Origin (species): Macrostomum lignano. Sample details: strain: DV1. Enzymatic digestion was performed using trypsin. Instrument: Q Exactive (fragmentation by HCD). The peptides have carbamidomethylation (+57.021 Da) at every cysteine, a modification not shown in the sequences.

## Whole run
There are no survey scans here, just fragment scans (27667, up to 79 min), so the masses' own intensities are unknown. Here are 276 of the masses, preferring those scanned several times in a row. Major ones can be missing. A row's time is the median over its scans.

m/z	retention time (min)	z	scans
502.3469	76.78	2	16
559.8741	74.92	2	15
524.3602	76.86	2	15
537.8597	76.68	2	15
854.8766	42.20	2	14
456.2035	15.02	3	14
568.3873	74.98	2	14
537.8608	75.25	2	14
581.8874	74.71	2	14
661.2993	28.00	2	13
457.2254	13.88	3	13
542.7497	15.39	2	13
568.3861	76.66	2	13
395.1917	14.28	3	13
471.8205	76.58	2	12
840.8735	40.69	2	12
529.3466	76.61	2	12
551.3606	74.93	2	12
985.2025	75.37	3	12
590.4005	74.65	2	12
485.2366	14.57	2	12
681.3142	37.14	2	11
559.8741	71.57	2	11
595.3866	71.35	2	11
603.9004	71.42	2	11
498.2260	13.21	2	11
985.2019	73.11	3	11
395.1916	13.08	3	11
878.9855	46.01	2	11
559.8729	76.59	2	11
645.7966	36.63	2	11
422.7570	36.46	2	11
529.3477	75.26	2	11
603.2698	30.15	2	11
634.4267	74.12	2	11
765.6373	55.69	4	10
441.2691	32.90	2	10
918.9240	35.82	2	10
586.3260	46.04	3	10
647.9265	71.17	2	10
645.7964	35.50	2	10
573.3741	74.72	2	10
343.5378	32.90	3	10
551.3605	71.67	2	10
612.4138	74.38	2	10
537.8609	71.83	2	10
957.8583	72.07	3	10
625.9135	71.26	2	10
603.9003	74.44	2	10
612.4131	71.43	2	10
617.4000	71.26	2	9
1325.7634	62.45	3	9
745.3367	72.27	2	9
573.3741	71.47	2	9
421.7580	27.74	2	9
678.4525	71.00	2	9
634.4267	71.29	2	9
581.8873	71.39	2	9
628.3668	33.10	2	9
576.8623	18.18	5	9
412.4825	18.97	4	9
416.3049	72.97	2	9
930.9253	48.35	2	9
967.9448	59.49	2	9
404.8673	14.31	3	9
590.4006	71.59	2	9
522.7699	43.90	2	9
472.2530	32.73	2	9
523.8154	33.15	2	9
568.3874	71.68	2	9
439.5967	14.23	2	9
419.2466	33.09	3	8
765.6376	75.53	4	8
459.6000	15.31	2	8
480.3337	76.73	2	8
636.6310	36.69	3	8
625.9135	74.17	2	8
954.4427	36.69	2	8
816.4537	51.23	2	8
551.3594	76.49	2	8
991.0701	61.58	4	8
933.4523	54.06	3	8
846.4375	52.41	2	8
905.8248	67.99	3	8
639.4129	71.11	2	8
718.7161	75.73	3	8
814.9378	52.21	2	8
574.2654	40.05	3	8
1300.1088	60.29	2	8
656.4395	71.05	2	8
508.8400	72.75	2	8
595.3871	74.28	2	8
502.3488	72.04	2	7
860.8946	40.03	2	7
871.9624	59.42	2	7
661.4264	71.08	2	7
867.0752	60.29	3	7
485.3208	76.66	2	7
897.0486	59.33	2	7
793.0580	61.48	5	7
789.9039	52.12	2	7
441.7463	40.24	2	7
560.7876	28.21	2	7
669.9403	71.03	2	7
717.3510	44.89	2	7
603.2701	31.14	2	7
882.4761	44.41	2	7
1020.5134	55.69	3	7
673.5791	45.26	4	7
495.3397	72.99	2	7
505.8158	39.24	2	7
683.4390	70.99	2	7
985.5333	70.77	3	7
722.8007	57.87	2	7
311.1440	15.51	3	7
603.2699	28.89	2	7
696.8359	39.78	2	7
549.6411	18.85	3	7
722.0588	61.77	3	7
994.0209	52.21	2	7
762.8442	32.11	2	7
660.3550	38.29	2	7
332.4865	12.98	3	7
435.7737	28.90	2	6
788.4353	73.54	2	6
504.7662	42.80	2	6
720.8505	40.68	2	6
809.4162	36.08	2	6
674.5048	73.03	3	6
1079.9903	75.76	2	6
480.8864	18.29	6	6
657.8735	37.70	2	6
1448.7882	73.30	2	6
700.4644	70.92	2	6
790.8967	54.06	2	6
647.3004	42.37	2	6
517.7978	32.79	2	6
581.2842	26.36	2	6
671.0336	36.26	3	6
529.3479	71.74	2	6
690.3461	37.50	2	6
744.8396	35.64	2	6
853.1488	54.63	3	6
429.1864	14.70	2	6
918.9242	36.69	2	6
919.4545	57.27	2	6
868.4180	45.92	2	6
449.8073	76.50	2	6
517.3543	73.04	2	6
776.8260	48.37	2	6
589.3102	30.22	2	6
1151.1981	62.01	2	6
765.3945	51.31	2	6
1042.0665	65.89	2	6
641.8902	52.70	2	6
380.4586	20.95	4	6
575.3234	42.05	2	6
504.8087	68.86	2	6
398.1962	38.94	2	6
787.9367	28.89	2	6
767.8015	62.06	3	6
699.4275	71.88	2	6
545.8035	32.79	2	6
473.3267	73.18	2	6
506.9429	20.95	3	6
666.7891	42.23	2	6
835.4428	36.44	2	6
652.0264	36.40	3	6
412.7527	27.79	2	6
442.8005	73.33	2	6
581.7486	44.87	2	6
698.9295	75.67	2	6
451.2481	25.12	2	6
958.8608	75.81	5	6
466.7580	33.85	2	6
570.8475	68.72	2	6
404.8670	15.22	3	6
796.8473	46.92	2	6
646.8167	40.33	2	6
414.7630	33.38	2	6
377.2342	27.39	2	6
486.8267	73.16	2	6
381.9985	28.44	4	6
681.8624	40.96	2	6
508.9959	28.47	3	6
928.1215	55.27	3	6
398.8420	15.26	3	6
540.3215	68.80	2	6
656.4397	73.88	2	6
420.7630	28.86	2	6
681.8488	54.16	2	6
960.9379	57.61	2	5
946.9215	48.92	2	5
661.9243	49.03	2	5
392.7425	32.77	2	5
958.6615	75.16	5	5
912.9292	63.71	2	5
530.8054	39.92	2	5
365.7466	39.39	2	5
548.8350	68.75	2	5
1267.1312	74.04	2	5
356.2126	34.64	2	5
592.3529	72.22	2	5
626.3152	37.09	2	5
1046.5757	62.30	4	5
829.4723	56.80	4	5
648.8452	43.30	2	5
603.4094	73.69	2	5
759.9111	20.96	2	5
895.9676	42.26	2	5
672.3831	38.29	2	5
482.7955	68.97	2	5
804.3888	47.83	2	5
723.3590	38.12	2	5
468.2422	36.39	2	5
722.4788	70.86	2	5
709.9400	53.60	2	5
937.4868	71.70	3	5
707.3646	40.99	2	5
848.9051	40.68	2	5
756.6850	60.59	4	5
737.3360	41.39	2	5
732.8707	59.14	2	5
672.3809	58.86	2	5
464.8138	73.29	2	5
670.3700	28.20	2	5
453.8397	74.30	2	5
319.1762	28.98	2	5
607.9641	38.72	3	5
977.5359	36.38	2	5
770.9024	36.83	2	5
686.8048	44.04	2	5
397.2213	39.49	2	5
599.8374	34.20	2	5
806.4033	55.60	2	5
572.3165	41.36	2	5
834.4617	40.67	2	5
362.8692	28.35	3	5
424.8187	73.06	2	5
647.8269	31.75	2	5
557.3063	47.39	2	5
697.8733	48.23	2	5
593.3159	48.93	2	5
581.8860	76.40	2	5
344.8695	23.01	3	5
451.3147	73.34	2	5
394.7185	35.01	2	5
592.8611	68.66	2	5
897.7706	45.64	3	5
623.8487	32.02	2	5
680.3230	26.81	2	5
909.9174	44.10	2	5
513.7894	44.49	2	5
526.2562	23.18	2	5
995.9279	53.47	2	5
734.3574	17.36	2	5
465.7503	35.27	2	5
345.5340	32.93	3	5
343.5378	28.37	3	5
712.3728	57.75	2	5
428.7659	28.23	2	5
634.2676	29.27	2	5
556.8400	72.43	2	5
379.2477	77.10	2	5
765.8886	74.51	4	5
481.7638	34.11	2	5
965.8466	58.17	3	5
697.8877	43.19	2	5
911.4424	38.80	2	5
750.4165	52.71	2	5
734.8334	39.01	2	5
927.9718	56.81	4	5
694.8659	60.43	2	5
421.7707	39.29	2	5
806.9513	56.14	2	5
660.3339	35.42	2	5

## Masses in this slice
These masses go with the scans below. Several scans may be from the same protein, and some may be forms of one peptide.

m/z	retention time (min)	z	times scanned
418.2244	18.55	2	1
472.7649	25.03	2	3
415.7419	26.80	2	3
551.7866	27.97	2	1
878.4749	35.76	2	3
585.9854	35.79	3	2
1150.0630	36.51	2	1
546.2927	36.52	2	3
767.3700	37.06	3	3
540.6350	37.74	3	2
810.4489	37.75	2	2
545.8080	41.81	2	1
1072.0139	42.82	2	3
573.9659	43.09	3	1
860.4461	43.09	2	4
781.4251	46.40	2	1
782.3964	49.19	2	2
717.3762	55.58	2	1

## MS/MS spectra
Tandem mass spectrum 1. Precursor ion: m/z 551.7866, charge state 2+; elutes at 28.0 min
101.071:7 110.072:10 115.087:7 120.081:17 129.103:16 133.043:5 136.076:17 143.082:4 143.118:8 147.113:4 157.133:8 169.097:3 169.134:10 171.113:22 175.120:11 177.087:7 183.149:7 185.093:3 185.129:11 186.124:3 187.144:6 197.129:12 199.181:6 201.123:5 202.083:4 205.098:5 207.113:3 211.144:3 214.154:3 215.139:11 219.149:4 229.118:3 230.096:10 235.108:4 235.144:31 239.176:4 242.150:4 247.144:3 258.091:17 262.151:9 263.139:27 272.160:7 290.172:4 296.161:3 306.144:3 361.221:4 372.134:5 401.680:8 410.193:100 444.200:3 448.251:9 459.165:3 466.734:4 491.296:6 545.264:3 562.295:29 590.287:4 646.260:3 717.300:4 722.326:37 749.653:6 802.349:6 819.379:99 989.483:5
Match: LGLPCNSVSR, probability 0.99
From: Malate dehydrogenase (A0A1I8HCV7)
Peak assignments: Imm-C(cam) at 133.043 | a2 at 143.118 | b2 at 171.113 | y1 at 175.120 | int(LP-CO) at 183.149 | int(NS) at 202.083 | int(LP) at 211.144 | int(PC-CO) at 230.096 | int(PC) at 258.091 | y2 at 262.151 | y3 at 361.221 | int(PCN) at 372.134 | y7-NH3 2+ at 401.680 | y7 2+ at 410.193 | y4 at 448.251 | int(PCNS) at 459.165 | y8 2+ at 466.734 | y5-NH3 at 545.264 | y5 at 562.295 | y6 at 722.326 | y7-NH3 at 802.349 | y7 at 819.379 | y9 at 989.483

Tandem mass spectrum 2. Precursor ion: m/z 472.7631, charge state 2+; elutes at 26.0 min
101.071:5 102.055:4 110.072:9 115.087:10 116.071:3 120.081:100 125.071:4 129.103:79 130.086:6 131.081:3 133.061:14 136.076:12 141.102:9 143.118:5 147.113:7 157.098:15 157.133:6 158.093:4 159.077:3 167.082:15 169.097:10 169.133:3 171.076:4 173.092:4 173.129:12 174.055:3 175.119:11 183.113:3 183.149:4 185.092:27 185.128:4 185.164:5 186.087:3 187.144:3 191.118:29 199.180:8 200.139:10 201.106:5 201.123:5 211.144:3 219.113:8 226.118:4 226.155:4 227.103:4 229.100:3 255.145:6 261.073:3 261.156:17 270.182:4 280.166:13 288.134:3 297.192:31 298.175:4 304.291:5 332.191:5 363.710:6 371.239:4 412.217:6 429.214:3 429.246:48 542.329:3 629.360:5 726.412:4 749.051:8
Match: FAPSIPAKN, probability 0.99
From: Malate dehydrogenase (A0A1I8HCV7)
Peak assignments: Imm-F at 120.081 | y1 at 133.061 | a2 at 191.118 | b2 at 219.113 | y2 at 261.156 | int(PSI-H2O) at 280.166 | int(PAK) at 297.192 | int(PSI) at 298.175 | y3 at 332.191 | y7 2+ at 363.710 | y4-NH3 at 412.217 | y4 at 429.246 | y5 at 542.329 | y6 at 629.360 | y7 at 726.412

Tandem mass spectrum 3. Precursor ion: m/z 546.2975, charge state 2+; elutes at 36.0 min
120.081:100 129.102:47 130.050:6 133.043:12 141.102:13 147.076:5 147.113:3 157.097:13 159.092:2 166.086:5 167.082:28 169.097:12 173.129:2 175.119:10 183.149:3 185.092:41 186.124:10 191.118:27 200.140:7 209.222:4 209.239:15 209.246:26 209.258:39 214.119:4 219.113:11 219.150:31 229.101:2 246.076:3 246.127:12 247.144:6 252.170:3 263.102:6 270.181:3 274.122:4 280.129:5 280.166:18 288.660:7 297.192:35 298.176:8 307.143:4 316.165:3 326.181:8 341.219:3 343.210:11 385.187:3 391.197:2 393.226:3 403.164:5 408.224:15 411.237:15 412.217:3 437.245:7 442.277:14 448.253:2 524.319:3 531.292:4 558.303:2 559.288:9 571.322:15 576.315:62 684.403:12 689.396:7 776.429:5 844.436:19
Against scan 2, the neutral mass is about 147.07 Da heavier. The peaks in common include that scan's b2. Moved by the same mass: that scan's y1 to 280.129 (y2 here), y2 to 408.224 (y3 here), y4 to 576.315 (y5 here), y5 to 689.396 (y6 here), y6 to 776.429 (y7 here).
Match: FAPSIPAKNF, probability 0.99
From: Malate dehydrogenase (A0A1I8HCV7)
Peak assignments: Imm-F at 120.081 | y1 at 166.086 | a2 at 191.118 | b2 at 219.113 | y2-NH3 at 263.102 | y2 at 280.129 | int(PSI-H2O) at 280.166 | y5 2+ at 288.660 | int(PAK) at 297.192 | int(PSI) at 298.176 | b3 at 316.165 | b4-H2O at 385.187 | y3-NH3 at 391.197 | y3 at 408.224 | int(PAKN) at 411.237 | y8 2+ at 437.245 | y5-NH3 at 559.288 | y5 at 576.315 | y6 at 689.396 | y7 at 776.429

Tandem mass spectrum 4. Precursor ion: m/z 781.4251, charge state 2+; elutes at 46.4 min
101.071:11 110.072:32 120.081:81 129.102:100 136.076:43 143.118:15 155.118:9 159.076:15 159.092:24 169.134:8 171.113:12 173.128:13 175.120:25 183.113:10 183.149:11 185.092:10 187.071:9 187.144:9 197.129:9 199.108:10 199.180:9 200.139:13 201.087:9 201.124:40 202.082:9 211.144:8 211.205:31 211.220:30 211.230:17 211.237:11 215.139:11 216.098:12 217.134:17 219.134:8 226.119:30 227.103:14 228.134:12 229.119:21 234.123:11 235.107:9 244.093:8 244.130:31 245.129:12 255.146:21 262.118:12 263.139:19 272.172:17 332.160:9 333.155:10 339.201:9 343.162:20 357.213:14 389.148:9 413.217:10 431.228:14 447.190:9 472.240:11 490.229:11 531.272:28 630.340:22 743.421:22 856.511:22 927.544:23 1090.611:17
Match: KDLDYALLVGAMPR, probability 0.99
From: Malate dehydrogenase (A0A1I8HCV7)
Peak assignments: Imm-Y at 136.076 | y1 at 175.120 | b2-H2O at 226.119 | b2-NH3 at 227.103 | int(VGA) at 228.134 | b2 at 244.130 | y2-NH3 at 255.146 | y2 at 272.172 | b3-H2O at 339.201 | b3 at 357.213 | b4 at 472.240 | y5 at 531.272 | y6 at 630.340 | y7 at 743.421 | y8 at 856.511 | y9 at 927.544 | y10 at 1090.611

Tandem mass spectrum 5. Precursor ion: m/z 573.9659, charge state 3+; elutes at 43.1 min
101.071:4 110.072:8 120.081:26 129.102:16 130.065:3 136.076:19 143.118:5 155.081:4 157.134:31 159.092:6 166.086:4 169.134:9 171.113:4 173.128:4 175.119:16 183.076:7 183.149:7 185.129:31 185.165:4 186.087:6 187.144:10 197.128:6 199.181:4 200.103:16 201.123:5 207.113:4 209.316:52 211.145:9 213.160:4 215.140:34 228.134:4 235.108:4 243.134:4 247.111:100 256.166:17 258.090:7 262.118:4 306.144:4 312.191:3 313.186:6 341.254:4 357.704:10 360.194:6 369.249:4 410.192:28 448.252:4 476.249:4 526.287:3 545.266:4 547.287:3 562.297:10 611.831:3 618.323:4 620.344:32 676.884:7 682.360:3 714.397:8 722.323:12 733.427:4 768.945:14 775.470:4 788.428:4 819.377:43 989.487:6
Against scan 1, the neutral mass is about 617.32 Da heavier. The peaks in common include scan 1's y1, y4, y5, y6, y7, y7 2+ and y9. Shifted by that mass: that scan's b2 to 788.428 (b8 here).
Match: AQIAAYLGLPCNSVSR, probability 0.99
From: Malate dehydrogenase (A0A1I8HCV7)
Peak assignments: Imm-Q at 101.071 | Imm-Y at 136.076 | y1 at 175.119 | b2-NH3 at 183.076 | b2 at 200.103 | int(IAA) at 256.166 | int(AAY) at 306.144 | b3 at 313.186 | y7 2+ at 410.192 | y4 at 448.252 | y5-NH3 at 545.266 | y5 at 562.297 | b6 at 618.323 | y6 at 722.323 | b8 at 788.428 | y7 at 819.377 | y9 at 989.487

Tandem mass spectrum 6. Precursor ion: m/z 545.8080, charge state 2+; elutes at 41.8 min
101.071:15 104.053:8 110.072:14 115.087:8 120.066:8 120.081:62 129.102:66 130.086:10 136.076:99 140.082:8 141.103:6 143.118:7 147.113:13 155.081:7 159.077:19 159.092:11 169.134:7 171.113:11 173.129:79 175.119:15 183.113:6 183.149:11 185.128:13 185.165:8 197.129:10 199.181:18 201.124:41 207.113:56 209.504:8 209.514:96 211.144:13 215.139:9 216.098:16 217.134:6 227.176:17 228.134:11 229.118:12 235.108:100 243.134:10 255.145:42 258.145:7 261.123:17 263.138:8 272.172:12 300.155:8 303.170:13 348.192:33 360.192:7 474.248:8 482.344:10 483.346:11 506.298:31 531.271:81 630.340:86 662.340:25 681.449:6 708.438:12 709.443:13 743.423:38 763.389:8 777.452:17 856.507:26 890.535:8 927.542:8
Relative to scan 4, this peptide measures about 471.23 Da lighter. The peaks in common include scan 4's y1, y2, y5, y6, y7, y8 and y9.
Match: YALLVGAMPR, probability 0.99
From: Malate dehydrogenase (A0A1I8HCV7)
Peak assignments: Imm-M at 104.053 | Imm-Y at 136.076 | y1 at 175.119 | int(AL) at 185.128 | int(LL-CO) at 199.181 | a2 at 207.113 | int(LL) at 227.176 | int(VGA) at 228.134 | b2 at 235.108 | y2-NH3 at 255.145 | y2 at 272.172 | b3 at 348.192 | y4 at 474.248 | y5 at 531.271 | y6 at 630.340 | y7 at 743.423 | y8 at 856.507 | y9 at 927.542

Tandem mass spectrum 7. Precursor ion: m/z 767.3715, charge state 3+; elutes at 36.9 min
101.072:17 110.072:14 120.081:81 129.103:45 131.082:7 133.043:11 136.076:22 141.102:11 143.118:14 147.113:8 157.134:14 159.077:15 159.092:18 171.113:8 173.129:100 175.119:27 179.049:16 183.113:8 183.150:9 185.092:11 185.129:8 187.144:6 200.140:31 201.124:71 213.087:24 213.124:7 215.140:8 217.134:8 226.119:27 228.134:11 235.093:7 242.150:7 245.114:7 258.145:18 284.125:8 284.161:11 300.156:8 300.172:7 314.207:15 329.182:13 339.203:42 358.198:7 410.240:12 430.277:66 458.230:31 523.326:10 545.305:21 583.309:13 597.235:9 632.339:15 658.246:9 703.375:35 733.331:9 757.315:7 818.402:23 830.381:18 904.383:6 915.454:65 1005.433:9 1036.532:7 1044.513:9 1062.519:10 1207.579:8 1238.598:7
Match: TVIWGNHSNTQFPDASN(+0.98)GVVR, probability 0.99
From: Malate dehydrogenase (A0A1I8HCV7)
Peak assignments: Imm-Q at 101.072 | Imm-H at 110.072 | Imm-F at 120.081 | int(AS-CO) at 131.082 | int(AS) at 159.077 | Imm-W at 159.092 | a2 at 173.129 | y1 at 175.119 | b2-H2O at 183.113 | int(PD-CO) at 185.092 | b2 at 201.124 | int(PD) at 213.087 | int(PDA) at 284.125 | int(IW) at 300.172 | b3 at 314.207 | y4 at 430.277 | y9 2+ at 458.230 | y5 at 545.305 | y6 at 632.339 | y7 at 703.375 | y8 at 818.402 | y9 at 915.454 | y10-H2O at 1044.513 | y10 at 1062.519 | b11 at 1238.598

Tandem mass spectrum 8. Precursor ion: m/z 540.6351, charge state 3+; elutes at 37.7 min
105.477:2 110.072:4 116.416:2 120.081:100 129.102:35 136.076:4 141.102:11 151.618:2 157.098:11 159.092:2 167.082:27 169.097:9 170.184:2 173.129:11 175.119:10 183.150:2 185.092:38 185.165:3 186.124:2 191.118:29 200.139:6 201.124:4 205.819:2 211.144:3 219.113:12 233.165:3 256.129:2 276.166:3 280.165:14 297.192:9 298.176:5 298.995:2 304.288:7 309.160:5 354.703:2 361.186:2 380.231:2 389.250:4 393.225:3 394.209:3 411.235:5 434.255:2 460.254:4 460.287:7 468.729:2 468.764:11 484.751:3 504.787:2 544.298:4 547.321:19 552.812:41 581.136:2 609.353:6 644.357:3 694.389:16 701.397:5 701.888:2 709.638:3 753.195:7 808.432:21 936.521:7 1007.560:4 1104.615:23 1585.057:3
Against scan 3, the neutral mass is about 528.30 Da heavier. Shared peaks include that scan's b2. Moved by the same mass, divided by the ion's charge: scan 3's y1 to 694.389 (y6 here), y2 to 808.432 (y7 here), y3 to 936.521 (y8 here), y5 to 1104.615 (y10 here), y5 2+ to 552.812 (y10 2+ here).
Match: FAPSIPAKNFSALTR, probability 0.99
From: Malate dehydrogenase (A0A1I8HCV7)
Peak assignments: Imm-F at 120.081 | int(AP-CO) at 141.102 | int(PS-CO) at 157.098 | int(PS-H2O) at 167.082 | int(AP) at 169.097 | int(SI-CO) at 173.129 | y1 at 175.119 | int(IP-CO) at 183.150 | int(PS) at 185.092 | y3-H2O 2+ at 186.124 | a2 at 191.118 | int(AK) at 200.139 | int(SI) at 201.124 | int(IP) at 211.144 | b2 at 219.113 | int(APS) at 256.129 | y2 at 276.166 | int(PSI-H2O) at 280.165 | int(PAK) at 297.192 | int(PSI) at 298.176 | y3 at 389.250 | int(PAKN) at 411.235 | y8-NH3 2+ at 460.254 | y4 at 460.287 | y8 2+ at 468.764 | y10-NH3 2+ at 544.298 | y5 at 547.321 | y10 2+ at 552.812 | y11 2+ at 609.353 | y12-NH3 2+ at 644.357 | y6 at 694.389 | y13 2+ at 701.397 | y7 at 808.432 | y8 at 936.521 | y9 at 1007.560 | y10 at 1104.615

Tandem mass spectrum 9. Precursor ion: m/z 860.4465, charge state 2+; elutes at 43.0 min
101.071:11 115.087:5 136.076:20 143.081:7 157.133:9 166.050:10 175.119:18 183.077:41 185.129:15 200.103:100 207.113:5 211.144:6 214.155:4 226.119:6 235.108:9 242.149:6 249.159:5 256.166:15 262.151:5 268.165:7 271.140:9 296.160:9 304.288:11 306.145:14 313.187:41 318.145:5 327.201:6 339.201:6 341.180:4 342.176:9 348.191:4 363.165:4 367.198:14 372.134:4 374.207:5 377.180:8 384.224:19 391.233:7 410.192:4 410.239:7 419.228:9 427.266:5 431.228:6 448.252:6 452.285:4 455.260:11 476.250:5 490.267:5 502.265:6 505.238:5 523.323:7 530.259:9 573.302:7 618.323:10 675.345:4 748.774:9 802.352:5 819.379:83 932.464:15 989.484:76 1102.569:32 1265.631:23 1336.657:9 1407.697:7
Same neutral mass as scan 5, in a different charge state and at about the same time. The peaks in common include that scan's b2, b3, b6, y1, y4, y7 and y9.
Match: AQIAAYLGLPCNSVSR, probability 0.99
From: Malate dehydrogenase (A0A1I8HCV7)
Peak assignments: Imm-Q at 101.071 | int(AA-CO) at 115.087 | Imm-Y at 136.076 | int(AA) at 143.081 | int(IA-CO) at 157.133 | y1 at 175.119 | b2-NH3 at 183.077 | int(IA) at 185.129 | b2 at 200.103 | int(AY-CO) at 207.113 | int(LP) at 211.144 | int(QI-CO) at 214.155 | int(AY) at 235.108 | int(QI) at 242.149 | int(IAA) at 256.166 | y2 at 262.151 | int(GLP) at 268.165 | b3-NH3 at 296.160 | int(AAY) at 306.145 | b3 at 313.187 | int(AYL) at 348.191 | b4-NH3 at 367.198 | int(PCN) at 372.134 | b4 at 384.224 | int(IAAY) at 419.228 | a5 at 427.266 | y4-NH3 at 431.228 | y4 at 448.252 | b5 at 455.260 | b6 at 618.323 | y7-NH3 at 802.352 | y7 at 819.379 | y8 at 932.464 | y9 at 989.484 | y10 at 1102.569 | y11 at 1265.631 | y12 at 1336.657 | y13 at 1407.697

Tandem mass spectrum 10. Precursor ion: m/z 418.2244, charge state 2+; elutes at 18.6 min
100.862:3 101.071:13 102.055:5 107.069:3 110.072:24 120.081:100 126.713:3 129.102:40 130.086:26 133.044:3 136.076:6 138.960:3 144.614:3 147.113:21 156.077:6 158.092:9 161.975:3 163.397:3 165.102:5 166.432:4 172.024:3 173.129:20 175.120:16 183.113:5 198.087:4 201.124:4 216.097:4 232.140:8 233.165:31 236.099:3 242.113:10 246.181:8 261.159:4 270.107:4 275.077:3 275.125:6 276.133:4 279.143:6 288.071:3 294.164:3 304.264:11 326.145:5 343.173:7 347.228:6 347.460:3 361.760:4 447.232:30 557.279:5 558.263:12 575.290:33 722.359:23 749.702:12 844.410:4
Match: IFQSQGR, probability 0.95
From: Malate dehydrogenase (A0A1I8HCV7)
Peak assignments: Imm-Q at 101.071 | Imm-F at 120.081 | y1-NH3 at 158.092 | y1 at 175.120 | int(QS-H2O) at 198.087 | int(QS) at 216.097 | y2 at 232.140 | a2 at 233.165 | b2 at 261.159 | int(FQ) at 276.133 | y5-H2O 2+ at 279.143 | y3-NH3 at 343.173 | y4 at 447.232 | y5-H2O at 557.279 | y5-NH3 at 558.263 | y5 at 575.290 | y6 at 722.359

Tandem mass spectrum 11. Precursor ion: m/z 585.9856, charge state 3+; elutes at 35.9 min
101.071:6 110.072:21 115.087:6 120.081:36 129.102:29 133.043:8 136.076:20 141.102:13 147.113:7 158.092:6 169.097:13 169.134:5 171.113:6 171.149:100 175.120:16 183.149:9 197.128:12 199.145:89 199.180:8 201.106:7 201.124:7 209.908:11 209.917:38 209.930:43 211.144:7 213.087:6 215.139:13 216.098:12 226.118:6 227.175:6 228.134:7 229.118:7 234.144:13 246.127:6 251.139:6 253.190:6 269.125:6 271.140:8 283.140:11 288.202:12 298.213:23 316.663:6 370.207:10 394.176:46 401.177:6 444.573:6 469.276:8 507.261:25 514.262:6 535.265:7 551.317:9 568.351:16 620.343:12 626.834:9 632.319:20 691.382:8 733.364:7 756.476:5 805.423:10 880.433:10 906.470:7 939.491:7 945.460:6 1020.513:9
Match: VVVVGNPANTNALICSK, probability 0.99
From: Malate dehydrogenase (A0A1I8HCV7)
Peak assignments: y1-H2O at 129.102 | Imm-C(cam) at 133.043 | int(PA-CO) at 141.102 | y1 at 147.113 | int(PA) at 169.097 | a2 at 171.149 | b2 at 199.145 | int(LI-CO) at 199.180 | int(NT) at 216.098 | int(LI) at 227.175 | y2 at 234.144 | int(GNP) at 269.125 | int(VGN) at 271.140 | int(NPA) at 283.140 | b3 at 298.213 | int(VVGN) at 370.207 | y3 at 394.176 | int(ANTN) at 401.177 | y4 at 507.261 | b6-NH3 at 551.317 | b6 at 568.351 | y5 at 620.343 | y6 at 691.382 | y7 at 805.423 | y8 at 906.470 | y9 at 1020.513

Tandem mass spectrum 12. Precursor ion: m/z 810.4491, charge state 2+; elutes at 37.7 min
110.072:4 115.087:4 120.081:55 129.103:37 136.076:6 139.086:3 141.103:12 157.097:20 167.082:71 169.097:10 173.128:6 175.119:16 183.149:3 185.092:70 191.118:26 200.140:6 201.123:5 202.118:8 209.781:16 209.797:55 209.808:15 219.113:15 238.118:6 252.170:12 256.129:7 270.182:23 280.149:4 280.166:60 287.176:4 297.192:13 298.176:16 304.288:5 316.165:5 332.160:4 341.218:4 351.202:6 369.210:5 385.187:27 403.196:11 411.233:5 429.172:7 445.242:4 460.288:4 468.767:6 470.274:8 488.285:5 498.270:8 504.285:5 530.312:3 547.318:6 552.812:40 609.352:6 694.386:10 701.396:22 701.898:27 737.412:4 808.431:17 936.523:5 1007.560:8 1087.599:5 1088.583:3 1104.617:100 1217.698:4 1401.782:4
Same neutral mass as scan 8, at another charge and at about the same time. Recurring here: that scan's y7, y8, y8 2+, y9, y10, y10 2+, y11 2+ and y13 2+.
Match: FAPSIPAKNFSALTR, probability 0.99
From: Malate dehydrogenase (A0A1I8HCV7)
Peak assignments: Imm-F at 120.081 | int(AP-CO) at 141.103 | int(PS-CO) at 157.097 | int(PS-H2O) at 167.082 | int(AP) at 169.097 | int(SI-CO) at 173.128 | y1 at 175.119 | int(PS) at 185.092 | a2 at 191.118 | int(AK) at 200.140 | int(SI) at 201.123 | b2 at 219.113 | int(APS-H2O) at 238.118 | int(APS) at 256.129 | int(PSI-H2O) at 280.166 | int(PAK) at 297.192 | int(PSI) at 298.176 | b3 at 316.165 | int(APSI) at 369.210 | b4-H2O at 385.187 | b4 at 403.196 | int(PAKN) at 411.233 | y4 at 460.288 | y8 2+ at 468.767 | b5-H2O at 498.270 | y9 2+ at 504.285 | y5 at 547.318 | y10 2+ at 552.812 | y11 2+ at 609.352 | y6 at 694.386 | y13 2+ at 701.396 | y13 2+ isotope at 701.898 | y7 at 808.431 | y8 at 936.523 | y9 at 1007.560 | y10-NH3 at 1087.599 | y10 at 1104.617 | y11 at 1217.698 | y13 at 1401.782

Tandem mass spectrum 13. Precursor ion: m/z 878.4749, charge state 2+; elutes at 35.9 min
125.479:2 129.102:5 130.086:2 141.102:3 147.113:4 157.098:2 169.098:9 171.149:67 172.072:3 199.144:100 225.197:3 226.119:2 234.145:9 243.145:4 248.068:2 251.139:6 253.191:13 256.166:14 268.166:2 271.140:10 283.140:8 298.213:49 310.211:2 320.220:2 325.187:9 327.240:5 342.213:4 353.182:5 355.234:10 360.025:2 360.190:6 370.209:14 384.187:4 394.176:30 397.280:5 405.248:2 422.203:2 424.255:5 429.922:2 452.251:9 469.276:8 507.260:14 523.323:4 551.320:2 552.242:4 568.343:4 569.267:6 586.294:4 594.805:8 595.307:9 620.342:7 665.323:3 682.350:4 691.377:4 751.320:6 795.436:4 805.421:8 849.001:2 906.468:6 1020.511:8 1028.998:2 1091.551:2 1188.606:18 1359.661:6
Same neutral mass as scan 11, at another charge and at about the same time. Recurring here: scan 11's y2, y3, y4, y5, y6, y7, y8 and y9.
Match: VVVVGNPANTNALICSK, probability 0.99
From: Malate dehydrogenase (A0A1I8HCV7)
Peak assignments: y1-H2O at 129.102 | y1-NH3 at 130.086 | int(PA-CO) at 141.102 | y1 at 147.113 | int(VG) at 157.098 | int(PA) at 169.098 | a2 at 171.149 | int(GN) at 172.072 | b2 at 199.144 | y2 at 234.145 | int(CS) at 248.068 | int(VVG) at 256.166 | int(VGN) at 271.140 | int(NPA) at 283.140 | b3 at 298.213 | int(VVVG) at 355.234 | int(VVGN) at 370.209 | int(PANT) at 384.187 | y3 at 394.176 | b4 at 397.280 | y4 at 507.260 | b6-NH3 at 551.320 | b6 at 568.343 | int(PANTNA) at 569.267 | y11-NH3 2+ at 586.294 | y11 2+ at 594.805 | y11 2+ isotope at 595.307 | y5 at 620.342 | y6 at 691.377 | y7 at 805.421 | y8 at 906.468 | y9 at 1020.511 | y10 at 1091.551 | y11 at 1188.606 | y13 at 1359.661

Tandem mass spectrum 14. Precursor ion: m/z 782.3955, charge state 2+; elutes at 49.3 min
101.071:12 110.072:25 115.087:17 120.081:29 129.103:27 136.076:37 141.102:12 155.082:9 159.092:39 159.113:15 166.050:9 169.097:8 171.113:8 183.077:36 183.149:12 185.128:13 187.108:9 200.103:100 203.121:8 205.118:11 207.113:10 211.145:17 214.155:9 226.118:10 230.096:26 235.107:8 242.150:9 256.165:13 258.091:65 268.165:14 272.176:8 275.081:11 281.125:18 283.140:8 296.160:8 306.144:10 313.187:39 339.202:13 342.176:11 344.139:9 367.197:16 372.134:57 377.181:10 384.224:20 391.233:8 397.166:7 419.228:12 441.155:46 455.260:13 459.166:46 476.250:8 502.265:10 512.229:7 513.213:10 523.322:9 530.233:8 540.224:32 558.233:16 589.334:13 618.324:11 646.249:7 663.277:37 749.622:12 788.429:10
Compared with scan 5, this peptide measures about 156.10 Da lighter. Shared peaks include scan 5's b2, b3, b6 and b8. Moved by the same mass: scan 5's y7 to 663.277 (y6 here).
Match: AQIAAYLGLPCNSVS, probability 0.99
From: Malate dehydrogenase (A0A1I8HCV7)
Peak assignments: Imm-Q at 101.071 | Imm-Y at 136.076 | b2-NH3 at 183.077 | y2-H2O at 187.108 | b2 at 200.103 | y2 at 205.118 | int(IAA) at 256.165 | int(GLP) at 268.165 | b3-NH3 at 296.160 | int(AAY) at 306.144 | b3 at 313.187 | b4-NH3 at 367.197 | int(PCN) at 372.134 | b4 at 384.224 | int(IAAY) at 419.228 | b5 at 455.260 | int(PCNS) at 459.166 | int(PCNSV) at 558.233 | b6 at 618.324 | y6-NH3 at 646.249 | y6 at 663.277 | b8 at 788.429

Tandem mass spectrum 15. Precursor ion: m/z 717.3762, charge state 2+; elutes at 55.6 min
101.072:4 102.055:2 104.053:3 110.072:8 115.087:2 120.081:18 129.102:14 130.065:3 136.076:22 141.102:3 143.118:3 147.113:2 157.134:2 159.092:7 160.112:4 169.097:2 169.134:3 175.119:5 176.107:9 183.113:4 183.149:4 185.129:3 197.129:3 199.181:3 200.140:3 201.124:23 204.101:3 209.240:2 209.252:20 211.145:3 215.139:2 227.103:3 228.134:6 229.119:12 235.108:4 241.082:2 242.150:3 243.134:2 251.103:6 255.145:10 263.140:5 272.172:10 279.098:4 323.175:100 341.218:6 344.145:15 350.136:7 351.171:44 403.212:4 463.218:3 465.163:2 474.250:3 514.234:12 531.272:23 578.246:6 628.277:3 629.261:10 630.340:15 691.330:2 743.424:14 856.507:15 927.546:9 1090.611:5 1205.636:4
Relative to scan 4, the neutral mass is about 128.10 Da lighter. The peaks in common include that scan's y1, y2, y5, y6, y7, y8, y9 and y10. Shifted by that mass: scan 4's b3 to 229.119 (b2 here), b4 to 344.145 (b3 here).
Match: DLDYALLVGAMPR, probability 0.99
From: Malate dehydrogenase (A0A1I8HCV7)
Peak assignments: Imm-M at 104.053 | Imm-Y at 136.076 | y1 at 175.119 | a2 at 201.124 | int(VGA) at 228.134 | b2 at 229.119 | y2-NH3 at 255.145 | y2 at 272.172 | int(LVGA) at 341.218 | b3 at 344.145 | int(DYA) at 350.136 | y3 at 403.212 | int(LDYA) at 463.218 | y4 at 474.250 | y5 at 531.272 | b5 at 578.246 | y6 at 630.340 | b6 at 691.330 | y7 at 743.424 | y8 at 856.507 | y9 at 927.546 | y10 at 1090.611 | y11 at 1205.636

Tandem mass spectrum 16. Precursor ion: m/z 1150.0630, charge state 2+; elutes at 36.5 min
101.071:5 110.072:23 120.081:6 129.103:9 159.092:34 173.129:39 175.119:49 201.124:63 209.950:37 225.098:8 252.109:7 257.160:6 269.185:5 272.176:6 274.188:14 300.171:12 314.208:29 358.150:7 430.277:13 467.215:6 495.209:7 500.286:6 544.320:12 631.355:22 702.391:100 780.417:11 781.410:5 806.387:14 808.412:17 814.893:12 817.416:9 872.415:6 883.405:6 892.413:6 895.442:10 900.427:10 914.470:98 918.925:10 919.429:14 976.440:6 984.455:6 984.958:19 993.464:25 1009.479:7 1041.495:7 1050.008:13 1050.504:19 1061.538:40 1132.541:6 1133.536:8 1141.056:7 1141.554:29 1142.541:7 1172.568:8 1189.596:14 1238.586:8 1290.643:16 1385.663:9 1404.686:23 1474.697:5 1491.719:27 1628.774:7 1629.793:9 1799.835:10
Compared with scan 7, this peptide measures about 0.98 Da lighter. Shared peaks include that scan's b2, b3, b11, y1 and y4. Moved by the same mass: scan 7's y5 to 544.320, y6 to 631.355, y7 to 702.391, y8 to 817.416, y9 to 914.470.
Match: TVIWGNHSNTQFPDASNGVVR, probability 0.99
From: Malate dehydrogenase (A0A1I8HCV7)
Peak assignments: Imm-Q at 101.071 | Imm-H at 110.072 | Imm-F at 120.081 | Imm-W at 159.092 | a2 at 173.129 | y1 at 175.119 | b2 at 201.124 | int(HS) at 225.098 | int(NH) at 252.109 | y2-NH3 at 257.160 | int(IW-CO) at 272.176 | y2 at 274.188 | int(IW) at 300.171 | b3 at 314.208 | int(WGN) at 358.150 | y4 at 430.277 | int(WGNH) at 495.209 | b4 at 500.286 | y5 at 544.320 | y6 at 631.355 | y7 at 702.391 | a7 at 780.417 | b7 at 808.412 | y15 2+ at 814.893 | y8 at 817.416 | b8 at 895.442 | y17 2+ at 900.427 | y9 at 914.470 | y18-H2O 2+ at 984.455 | y18-NH3 2+ at 984.958 | y18 2+ at 993.464 | b9 at 1009.479 | y19-NH3 2+ at 1041.495 | y19 2+ at 1050.008 | y19 2+ isotope at 1050.504 | y10 at 1061.538 | parent-H2O 2+ at 1141.056 | parent-NH3 2+ at 1141.554 | y11-NH3 at 1172.568 | y11 at 1189.596 | b11 at 1238.586 | y12 at 1290.643 | b12 at 1385.663 | y13 at 1404.686 | y14-NH3 at 1474.697 | y14 at 1491.719 | y15 at 1628.774 | y17 at 1799.835

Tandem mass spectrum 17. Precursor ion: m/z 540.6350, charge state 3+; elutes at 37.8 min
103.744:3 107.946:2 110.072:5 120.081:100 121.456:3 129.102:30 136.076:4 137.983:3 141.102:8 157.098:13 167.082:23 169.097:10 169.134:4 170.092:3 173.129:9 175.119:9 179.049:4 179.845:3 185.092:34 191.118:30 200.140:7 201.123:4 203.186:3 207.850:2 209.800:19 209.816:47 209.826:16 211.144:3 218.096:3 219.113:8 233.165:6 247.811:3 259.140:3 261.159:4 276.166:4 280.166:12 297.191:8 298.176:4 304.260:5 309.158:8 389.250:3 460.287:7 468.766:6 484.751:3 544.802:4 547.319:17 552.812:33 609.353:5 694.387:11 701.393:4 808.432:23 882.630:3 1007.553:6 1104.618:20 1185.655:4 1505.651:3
Same precursor as scan 8 and at about the same time. Recurring here: that scan's y6, y7, y8 2+, y9, y10, y10 2+, y11 2+ and y13 2+.
Match: FAPSIPAKNFSALTR, probability 0.99
From: Malate dehydrogenase (A0A1I8HCV7)
Peak assignments: Imm-F at 120.081 | int(AP-CO) at 141.102 | int(PS-CO) at 157.098 | int(PS-H2O) at 167.082 | int(AP) at 169.097 | int(SI-CO) at 173.129 | y1 at 175.119 | int(PS) at 185.092 | a2 at 191.118 | int(AK) at 200.140 | int(SI) at 201.123 | int(IP) at 211.144 | b2 at 219.113 | y2-NH3 at 259.140 | y2 at 276.166 | int(PSI-H2O) at 280.166 | int(PAK) at 297.191 | int(PSI) at 298.176 | y3 at 389.250 | y4 at 460.287 | y8 2+ at 468.766 | y5 at 547.319 | y10 2+ at 552.812 | y11 2+ at 609.353 | y6 at 694.387 | y13 2+ at 701.393 | y7 at 808.432 | y9 at 1007.553 | y10 at 1104.618

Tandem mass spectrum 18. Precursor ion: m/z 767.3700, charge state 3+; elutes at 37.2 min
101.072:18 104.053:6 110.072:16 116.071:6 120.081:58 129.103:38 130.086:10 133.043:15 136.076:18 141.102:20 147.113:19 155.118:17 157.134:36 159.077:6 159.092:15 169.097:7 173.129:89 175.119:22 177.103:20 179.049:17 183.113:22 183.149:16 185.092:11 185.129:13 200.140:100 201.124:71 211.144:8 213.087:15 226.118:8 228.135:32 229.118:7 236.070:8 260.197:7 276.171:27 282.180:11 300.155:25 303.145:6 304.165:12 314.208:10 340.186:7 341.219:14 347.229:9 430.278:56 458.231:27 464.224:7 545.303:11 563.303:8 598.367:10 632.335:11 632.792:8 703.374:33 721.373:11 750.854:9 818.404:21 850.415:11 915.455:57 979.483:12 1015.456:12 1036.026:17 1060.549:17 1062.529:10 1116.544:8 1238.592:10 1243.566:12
The same precursor as scan 7 and at about the same time. The peaks in common include scan 7's y4, y5, y6, y7, y8, y9, y9 2+ and y10.
Match: TVIWGNHSNTQFPDASN(+0.98)GVVR, probability 0.99
From: Malate dehydrogenase (A0A1I8HCV7)
Peak assignments: Imm-Q at 101.072 | Imm-H at 110.072 | Imm-F at 120.081 | int(AS) at 159.077 | Imm-W at 159.092 | a2 at 173.129 | y1 at 175.119 | b2-H2O at 183.113 | int(PD-CO) at 185.092 | b2 at 201.124 | int(PD) at 213.087 | b3 at 314.208 | y4 at 430.278 | y9 2+ at 458.231 | y5 at 545.303 | y6 at 632.335 | y7 at 703.374 | y8 at 818.404 | y9 at 915.455 | y10 at 1062.529 | b11 at 1238.592

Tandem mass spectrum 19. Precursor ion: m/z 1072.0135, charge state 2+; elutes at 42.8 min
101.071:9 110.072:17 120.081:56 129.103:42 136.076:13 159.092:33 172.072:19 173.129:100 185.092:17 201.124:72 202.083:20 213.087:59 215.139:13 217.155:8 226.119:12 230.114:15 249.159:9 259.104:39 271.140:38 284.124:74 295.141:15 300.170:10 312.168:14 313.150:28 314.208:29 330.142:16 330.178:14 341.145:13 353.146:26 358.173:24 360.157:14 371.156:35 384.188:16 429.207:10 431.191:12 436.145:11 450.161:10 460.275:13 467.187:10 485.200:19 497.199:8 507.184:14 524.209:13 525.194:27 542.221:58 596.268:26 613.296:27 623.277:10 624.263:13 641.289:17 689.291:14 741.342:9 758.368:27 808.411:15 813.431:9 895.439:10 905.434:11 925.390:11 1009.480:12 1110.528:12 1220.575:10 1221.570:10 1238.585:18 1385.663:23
Relative to scan 16, this peptide measures about 156.10 Da lighter. The peaks in common include that scan's b2, b3, b7, b8, b9, b11 and b12. Shifted by that mass: scan 16's y9 to 758.368 (y8 here), y10 to 905.434 (y9 here).
Match: TVIWGNHSNTQFPDASNGVV, probability 0.90
From: Malate dehydrogenase (A0A1I8HCV7)
Peak assignments: Imm-Q at 101.071 | Imm-H at 110.072 | Imm-F at 120.081 | Imm-W at 159.092 | a2 at 173.129 | b2 at 201.124 | y2 at 217.155 | int(SNG) at 259.104 | int(NGV) at 271.140 | int(PDA) at 284.124 | b3 at 314.208 | int(ASNG) at 330.142 | int(SNGV) at 358.173 | int(FPD) at 360.157 | int(PDAS) at 371.156 | int(SNTQ) at 431.191 | int(PDASN) at 485.200 | int(PDASNG) at 542.221 | y8-NH3 at 741.342 | y8 at 758.368 | b7 at 808.411 | b8 at 895.439 | y9 at 905.434 | b9 at 1009.480 | b10 at 1110.528 | b11-H2O at 1220.575 | b11-NH3 at 1221.570 | b11 at 1238.585 | b12 at 1385.663

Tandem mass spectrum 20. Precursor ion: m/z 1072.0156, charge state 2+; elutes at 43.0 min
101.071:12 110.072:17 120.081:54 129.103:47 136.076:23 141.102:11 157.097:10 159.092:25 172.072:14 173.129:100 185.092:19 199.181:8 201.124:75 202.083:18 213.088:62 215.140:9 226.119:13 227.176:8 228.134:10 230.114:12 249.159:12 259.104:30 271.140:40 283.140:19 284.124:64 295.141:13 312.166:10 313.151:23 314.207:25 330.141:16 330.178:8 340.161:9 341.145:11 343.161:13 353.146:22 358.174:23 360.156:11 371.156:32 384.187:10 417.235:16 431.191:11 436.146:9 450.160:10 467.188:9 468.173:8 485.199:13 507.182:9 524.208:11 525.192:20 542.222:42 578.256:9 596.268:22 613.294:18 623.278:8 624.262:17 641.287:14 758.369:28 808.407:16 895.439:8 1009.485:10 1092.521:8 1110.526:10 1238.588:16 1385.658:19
The same precursor as scan 19 and at about the same time. Recurring here: scan 19's b3, b7, b8, b9, b10, b11, b12 and y8.
Match: TVIWGNHSNTQFPDASNGVV, probability 0.90
From: Malate dehydrogenase (A0A1I8HCV7)
Peak assignments: Imm-Q at 101.071 | Imm-H at 110.072 | Imm-F at 120.081 | Imm-W at 159.092 | a2 at 173.129 | b2 at 201.124 | int(SNG) at 259.104 | int(NGV) at 271.140 | int(PDA) at 284.124 | b3 at 314.207 | int(ASNG) at 330.141 | int(SNGV) at 358.174 | int(FPD) at 360.156 | int(PDAS) at 371.156 | int(SNTQ) at 431.191 | int(PDASN) at 485.199 | int(PDASNG) at 542.222 | y8 at 758.369 | b7 at 808.407 | b8 at 895.439 | b9 at 1009.485 | b10-H2O at 1092.521 | b10 at 1110.526 | b11 at 1238.588 | b12 at 1385.658

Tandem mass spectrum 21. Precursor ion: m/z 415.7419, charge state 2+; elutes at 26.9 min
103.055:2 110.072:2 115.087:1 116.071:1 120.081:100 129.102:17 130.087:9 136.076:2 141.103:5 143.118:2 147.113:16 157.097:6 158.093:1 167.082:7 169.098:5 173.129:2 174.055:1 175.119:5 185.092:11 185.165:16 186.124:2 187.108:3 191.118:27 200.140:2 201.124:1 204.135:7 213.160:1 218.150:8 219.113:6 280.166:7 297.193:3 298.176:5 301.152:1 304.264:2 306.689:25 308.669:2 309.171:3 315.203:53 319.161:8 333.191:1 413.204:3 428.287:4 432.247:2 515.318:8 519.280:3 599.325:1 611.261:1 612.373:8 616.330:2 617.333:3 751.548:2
Compared with scan 2, this peptide measures about 114.04 Da lighter. Shared peaks include scan 2's b2. Shifted by that mass: scan 2's y2 to 147.113 (y1 here), y3 to 218.150 (y2 here), y4 to 315.203 (y3 here), y5 to 428.287 (y4 here), y6 to 515.318 (y5 here).
Match: FAPSIPAK, probability 0.99
From: Malate dehydrogenase (A0A1I8HCV7)
Peak assignments: Imm-F at 120.081 | y1-H2O at 129.102 | y1-NH3 at 130.087 | int(AP-CO) at 141.103 | y1 at 147.113 | int(PS-CO) at 157.097 | int(PS-H2O) at 167.082 | int(AP) at 169.098 | int(PS) at 185.092 | a2 at 191.118 | y2-H2O at 200.140 | y2-NH3 at 201.124 | y2 at 218.150 | b2 at 219.113 | y3-H2O at 297.193 | y3-NH3 at 298.176 | y6 2+ at 306.689 | y3 at 315.203 | y4 at 428.287 | y5 at 515.318 | y6 at 612.373

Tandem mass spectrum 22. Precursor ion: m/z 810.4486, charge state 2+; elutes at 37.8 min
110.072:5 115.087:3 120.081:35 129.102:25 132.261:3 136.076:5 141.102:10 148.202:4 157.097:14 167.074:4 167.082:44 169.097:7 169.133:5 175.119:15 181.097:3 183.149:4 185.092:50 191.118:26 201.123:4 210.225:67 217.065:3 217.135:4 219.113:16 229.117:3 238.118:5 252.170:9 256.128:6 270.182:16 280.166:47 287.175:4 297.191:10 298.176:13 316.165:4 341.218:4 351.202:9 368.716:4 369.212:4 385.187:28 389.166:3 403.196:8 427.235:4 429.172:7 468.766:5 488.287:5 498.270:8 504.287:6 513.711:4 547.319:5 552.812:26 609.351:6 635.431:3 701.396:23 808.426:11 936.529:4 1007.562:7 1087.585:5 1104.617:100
Same neutral mass as scan 17, in a different charge state and at about the same time. Shared peaks include that scan's y5, y7, y8 2+, y9, y10, y10 2+, y11 2+ and y13 2+.
Match: FAPSIPAKNFSALTR, probability 0.99
From: Malate dehydrogenase (A0A1I8HCV7)
Peak assignments: Imm-F at 120.081 | int(AP-CO) at 141.102 | int(PS-CO) at 157.097 | int(PS-H2O) at 167.082 | int(AP) at 169.097 | y1 at 175.119 | int(PS) at 185.092 | a2 at 191.118 | int(SI) at 201.123 | b2 at 219.113 | int(APS-H2O) at 238.118 | int(APS) at 256.128 | int(PSI-H2O) at 280.166 | int(PAK) at 297.191 | int(PSI) at 298.176 | b3 at 316.165 | int(APSI) at 369.212 | b4-H2O at 385.187 | b4 at 403.196 | y8 2+ at 468.766 | b5-H2O at 498.270 | y9 2+ at 504.287 | y5 at 547.319 | y10 2+ at 552.812 | y11 2+ at 609.351 | y13 2+ at 701.396 | y7 at 808.426 | y8 at 936.529 | y9 at 1007.562 | y10-NH3 at 1087.585 | y10 at 1104.617

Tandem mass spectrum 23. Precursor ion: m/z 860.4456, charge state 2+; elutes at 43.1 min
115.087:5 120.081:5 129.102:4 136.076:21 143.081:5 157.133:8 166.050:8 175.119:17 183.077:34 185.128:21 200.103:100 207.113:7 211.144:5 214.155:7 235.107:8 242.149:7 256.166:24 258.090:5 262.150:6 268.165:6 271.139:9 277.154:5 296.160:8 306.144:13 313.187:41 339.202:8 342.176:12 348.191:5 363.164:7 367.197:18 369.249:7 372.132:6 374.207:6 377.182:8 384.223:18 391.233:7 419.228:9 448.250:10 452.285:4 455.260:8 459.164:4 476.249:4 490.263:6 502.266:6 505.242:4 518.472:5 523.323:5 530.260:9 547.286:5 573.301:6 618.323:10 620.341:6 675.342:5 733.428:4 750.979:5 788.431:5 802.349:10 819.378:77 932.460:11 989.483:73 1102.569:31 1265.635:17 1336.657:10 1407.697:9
The same neutral mass as scan 5, in a different charge state and at about the same time. Recurring here: that scan's b2, b3, b6, b8, y1, y4, y7 and y9.
Match: AQIAAYLGLPCNSVSR, probability 0.99
From: Malate dehydrogenase (A0A1I8HCV7)
Peak assignments: int(AA-CO) at 115.087 | Imm-Y at 136.076 | int(AA) at 143.081 | int(IA-CO) at 157.133 | y1 at 175.119 | b2-NH3 at 183.077 | int(IA) at 185.128 | b2 at 200.103 | int(AY-CO) at 207.113 | int(LP) at 211.144 | int(QI-CO) at 214.155 | int(AY) at 235.107 | int(QI) at 242.149 | int(IAA) at 256.166 | int(PC) at 258.090 | y2 at 262.150 | int(GLP) at 268.165 | int(YL) at 277.154 | b3-NH3 at 296.160 | int(AAY) at 306.144 | b3 at 313.187 | int(AYL) at 348.191 | b4-NH3 at 367.197 | int(PCN) at 372.132 | b4 at 384.223 | int(IAAY) at 419.228 | y4 at 448.250 | b5 at 455.260 | int(PCNS) at 459.164 | b6 at 618.323 | b8 at 788.431 | y7-NH3 at 802.349 | y7 at 819.378 | y8 at 932.460 | y9 at 989.483 | y10 at 1102.569 | y11 at 1265.635 | y12 at 1336.657 | y13 at 1407.697

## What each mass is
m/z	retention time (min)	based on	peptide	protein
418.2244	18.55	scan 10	IFQSQGR	Malate dehydrogenase (A0A1I8HCV7)
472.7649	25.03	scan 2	FAPSIPAKN	Malate dehydrogenase (A0A1I8HCV7)
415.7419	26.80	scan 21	FAPSIPAK	Malate dehydrogenase (A0A1I8HCV7)
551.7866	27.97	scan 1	LGLPCNSVSR	Malate dehydrogenase (A0A1I8HCV7)
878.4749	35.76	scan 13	VVVVGNPANTNALICSK	Malate dehydrogenase (A0A1I8HCV7)
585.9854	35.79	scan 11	VVVVGNPANTNALICSK	Malate dehydrogenase (A0A1I8HCV7)
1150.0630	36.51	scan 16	TVIWGNHSNTQFPDASNGVVR	Malate dehydrogenase (A0A1I8HCV7)
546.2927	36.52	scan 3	FAPSIPAKNF	Malate dehydrogenase (A0A1I8HCV7)
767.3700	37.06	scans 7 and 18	TVIWGNHSNTQFPDASN(+0.98)GVVR	Malate dehydrogenase (A0A1I8HCV7)
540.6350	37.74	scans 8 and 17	FAPSIPAKNFSALTR	Malate dehydrogenase (A0A1I8HCV7)
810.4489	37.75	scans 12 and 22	FAPSIPAKNFSALTR	Malate dehydrogenase (A0A1I8HCV7)
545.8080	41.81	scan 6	YALLVGAMPR	Malate dehydrogenase (A0A1I8HCV7)
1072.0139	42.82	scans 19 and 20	TVIWGNHSNTQFPDASNGVV	Malate dehydrogenase (A0A1I8HCV7)
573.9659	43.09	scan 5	AQIAAYLGLPCNSVSR	Malate dehydrogenase (A0A1I8HCV7)
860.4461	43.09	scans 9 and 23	AQIAAYLGLPCNSVSR	Malate dehydrogenase (A0A1I8HCV7)
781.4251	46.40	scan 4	KDLDYALLVGAMPR	Malate dehydrogenase (A0A1I8HCV7)
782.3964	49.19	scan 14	AQIAAYLGLPCNSVS	Malate dehydrogenase (A0A1I8HCV7)
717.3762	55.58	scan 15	DLDYALLVGAMPR	Malate dehydrogenase (A0A1I8HCV7)

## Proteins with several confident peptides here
- Scans 1, 2, 3, 4, 5, 6, 7, 8, 9, 10, 11, 12, 13, 14, 15, 16, 17, 18, 19, 20, 21, 22 and 23: 14 peptides of Malate dehydrogenase (A0A1I8HCV7). These scans cover residues 76-89, 105-111, 123-154 and 162-198 of its 331 residues.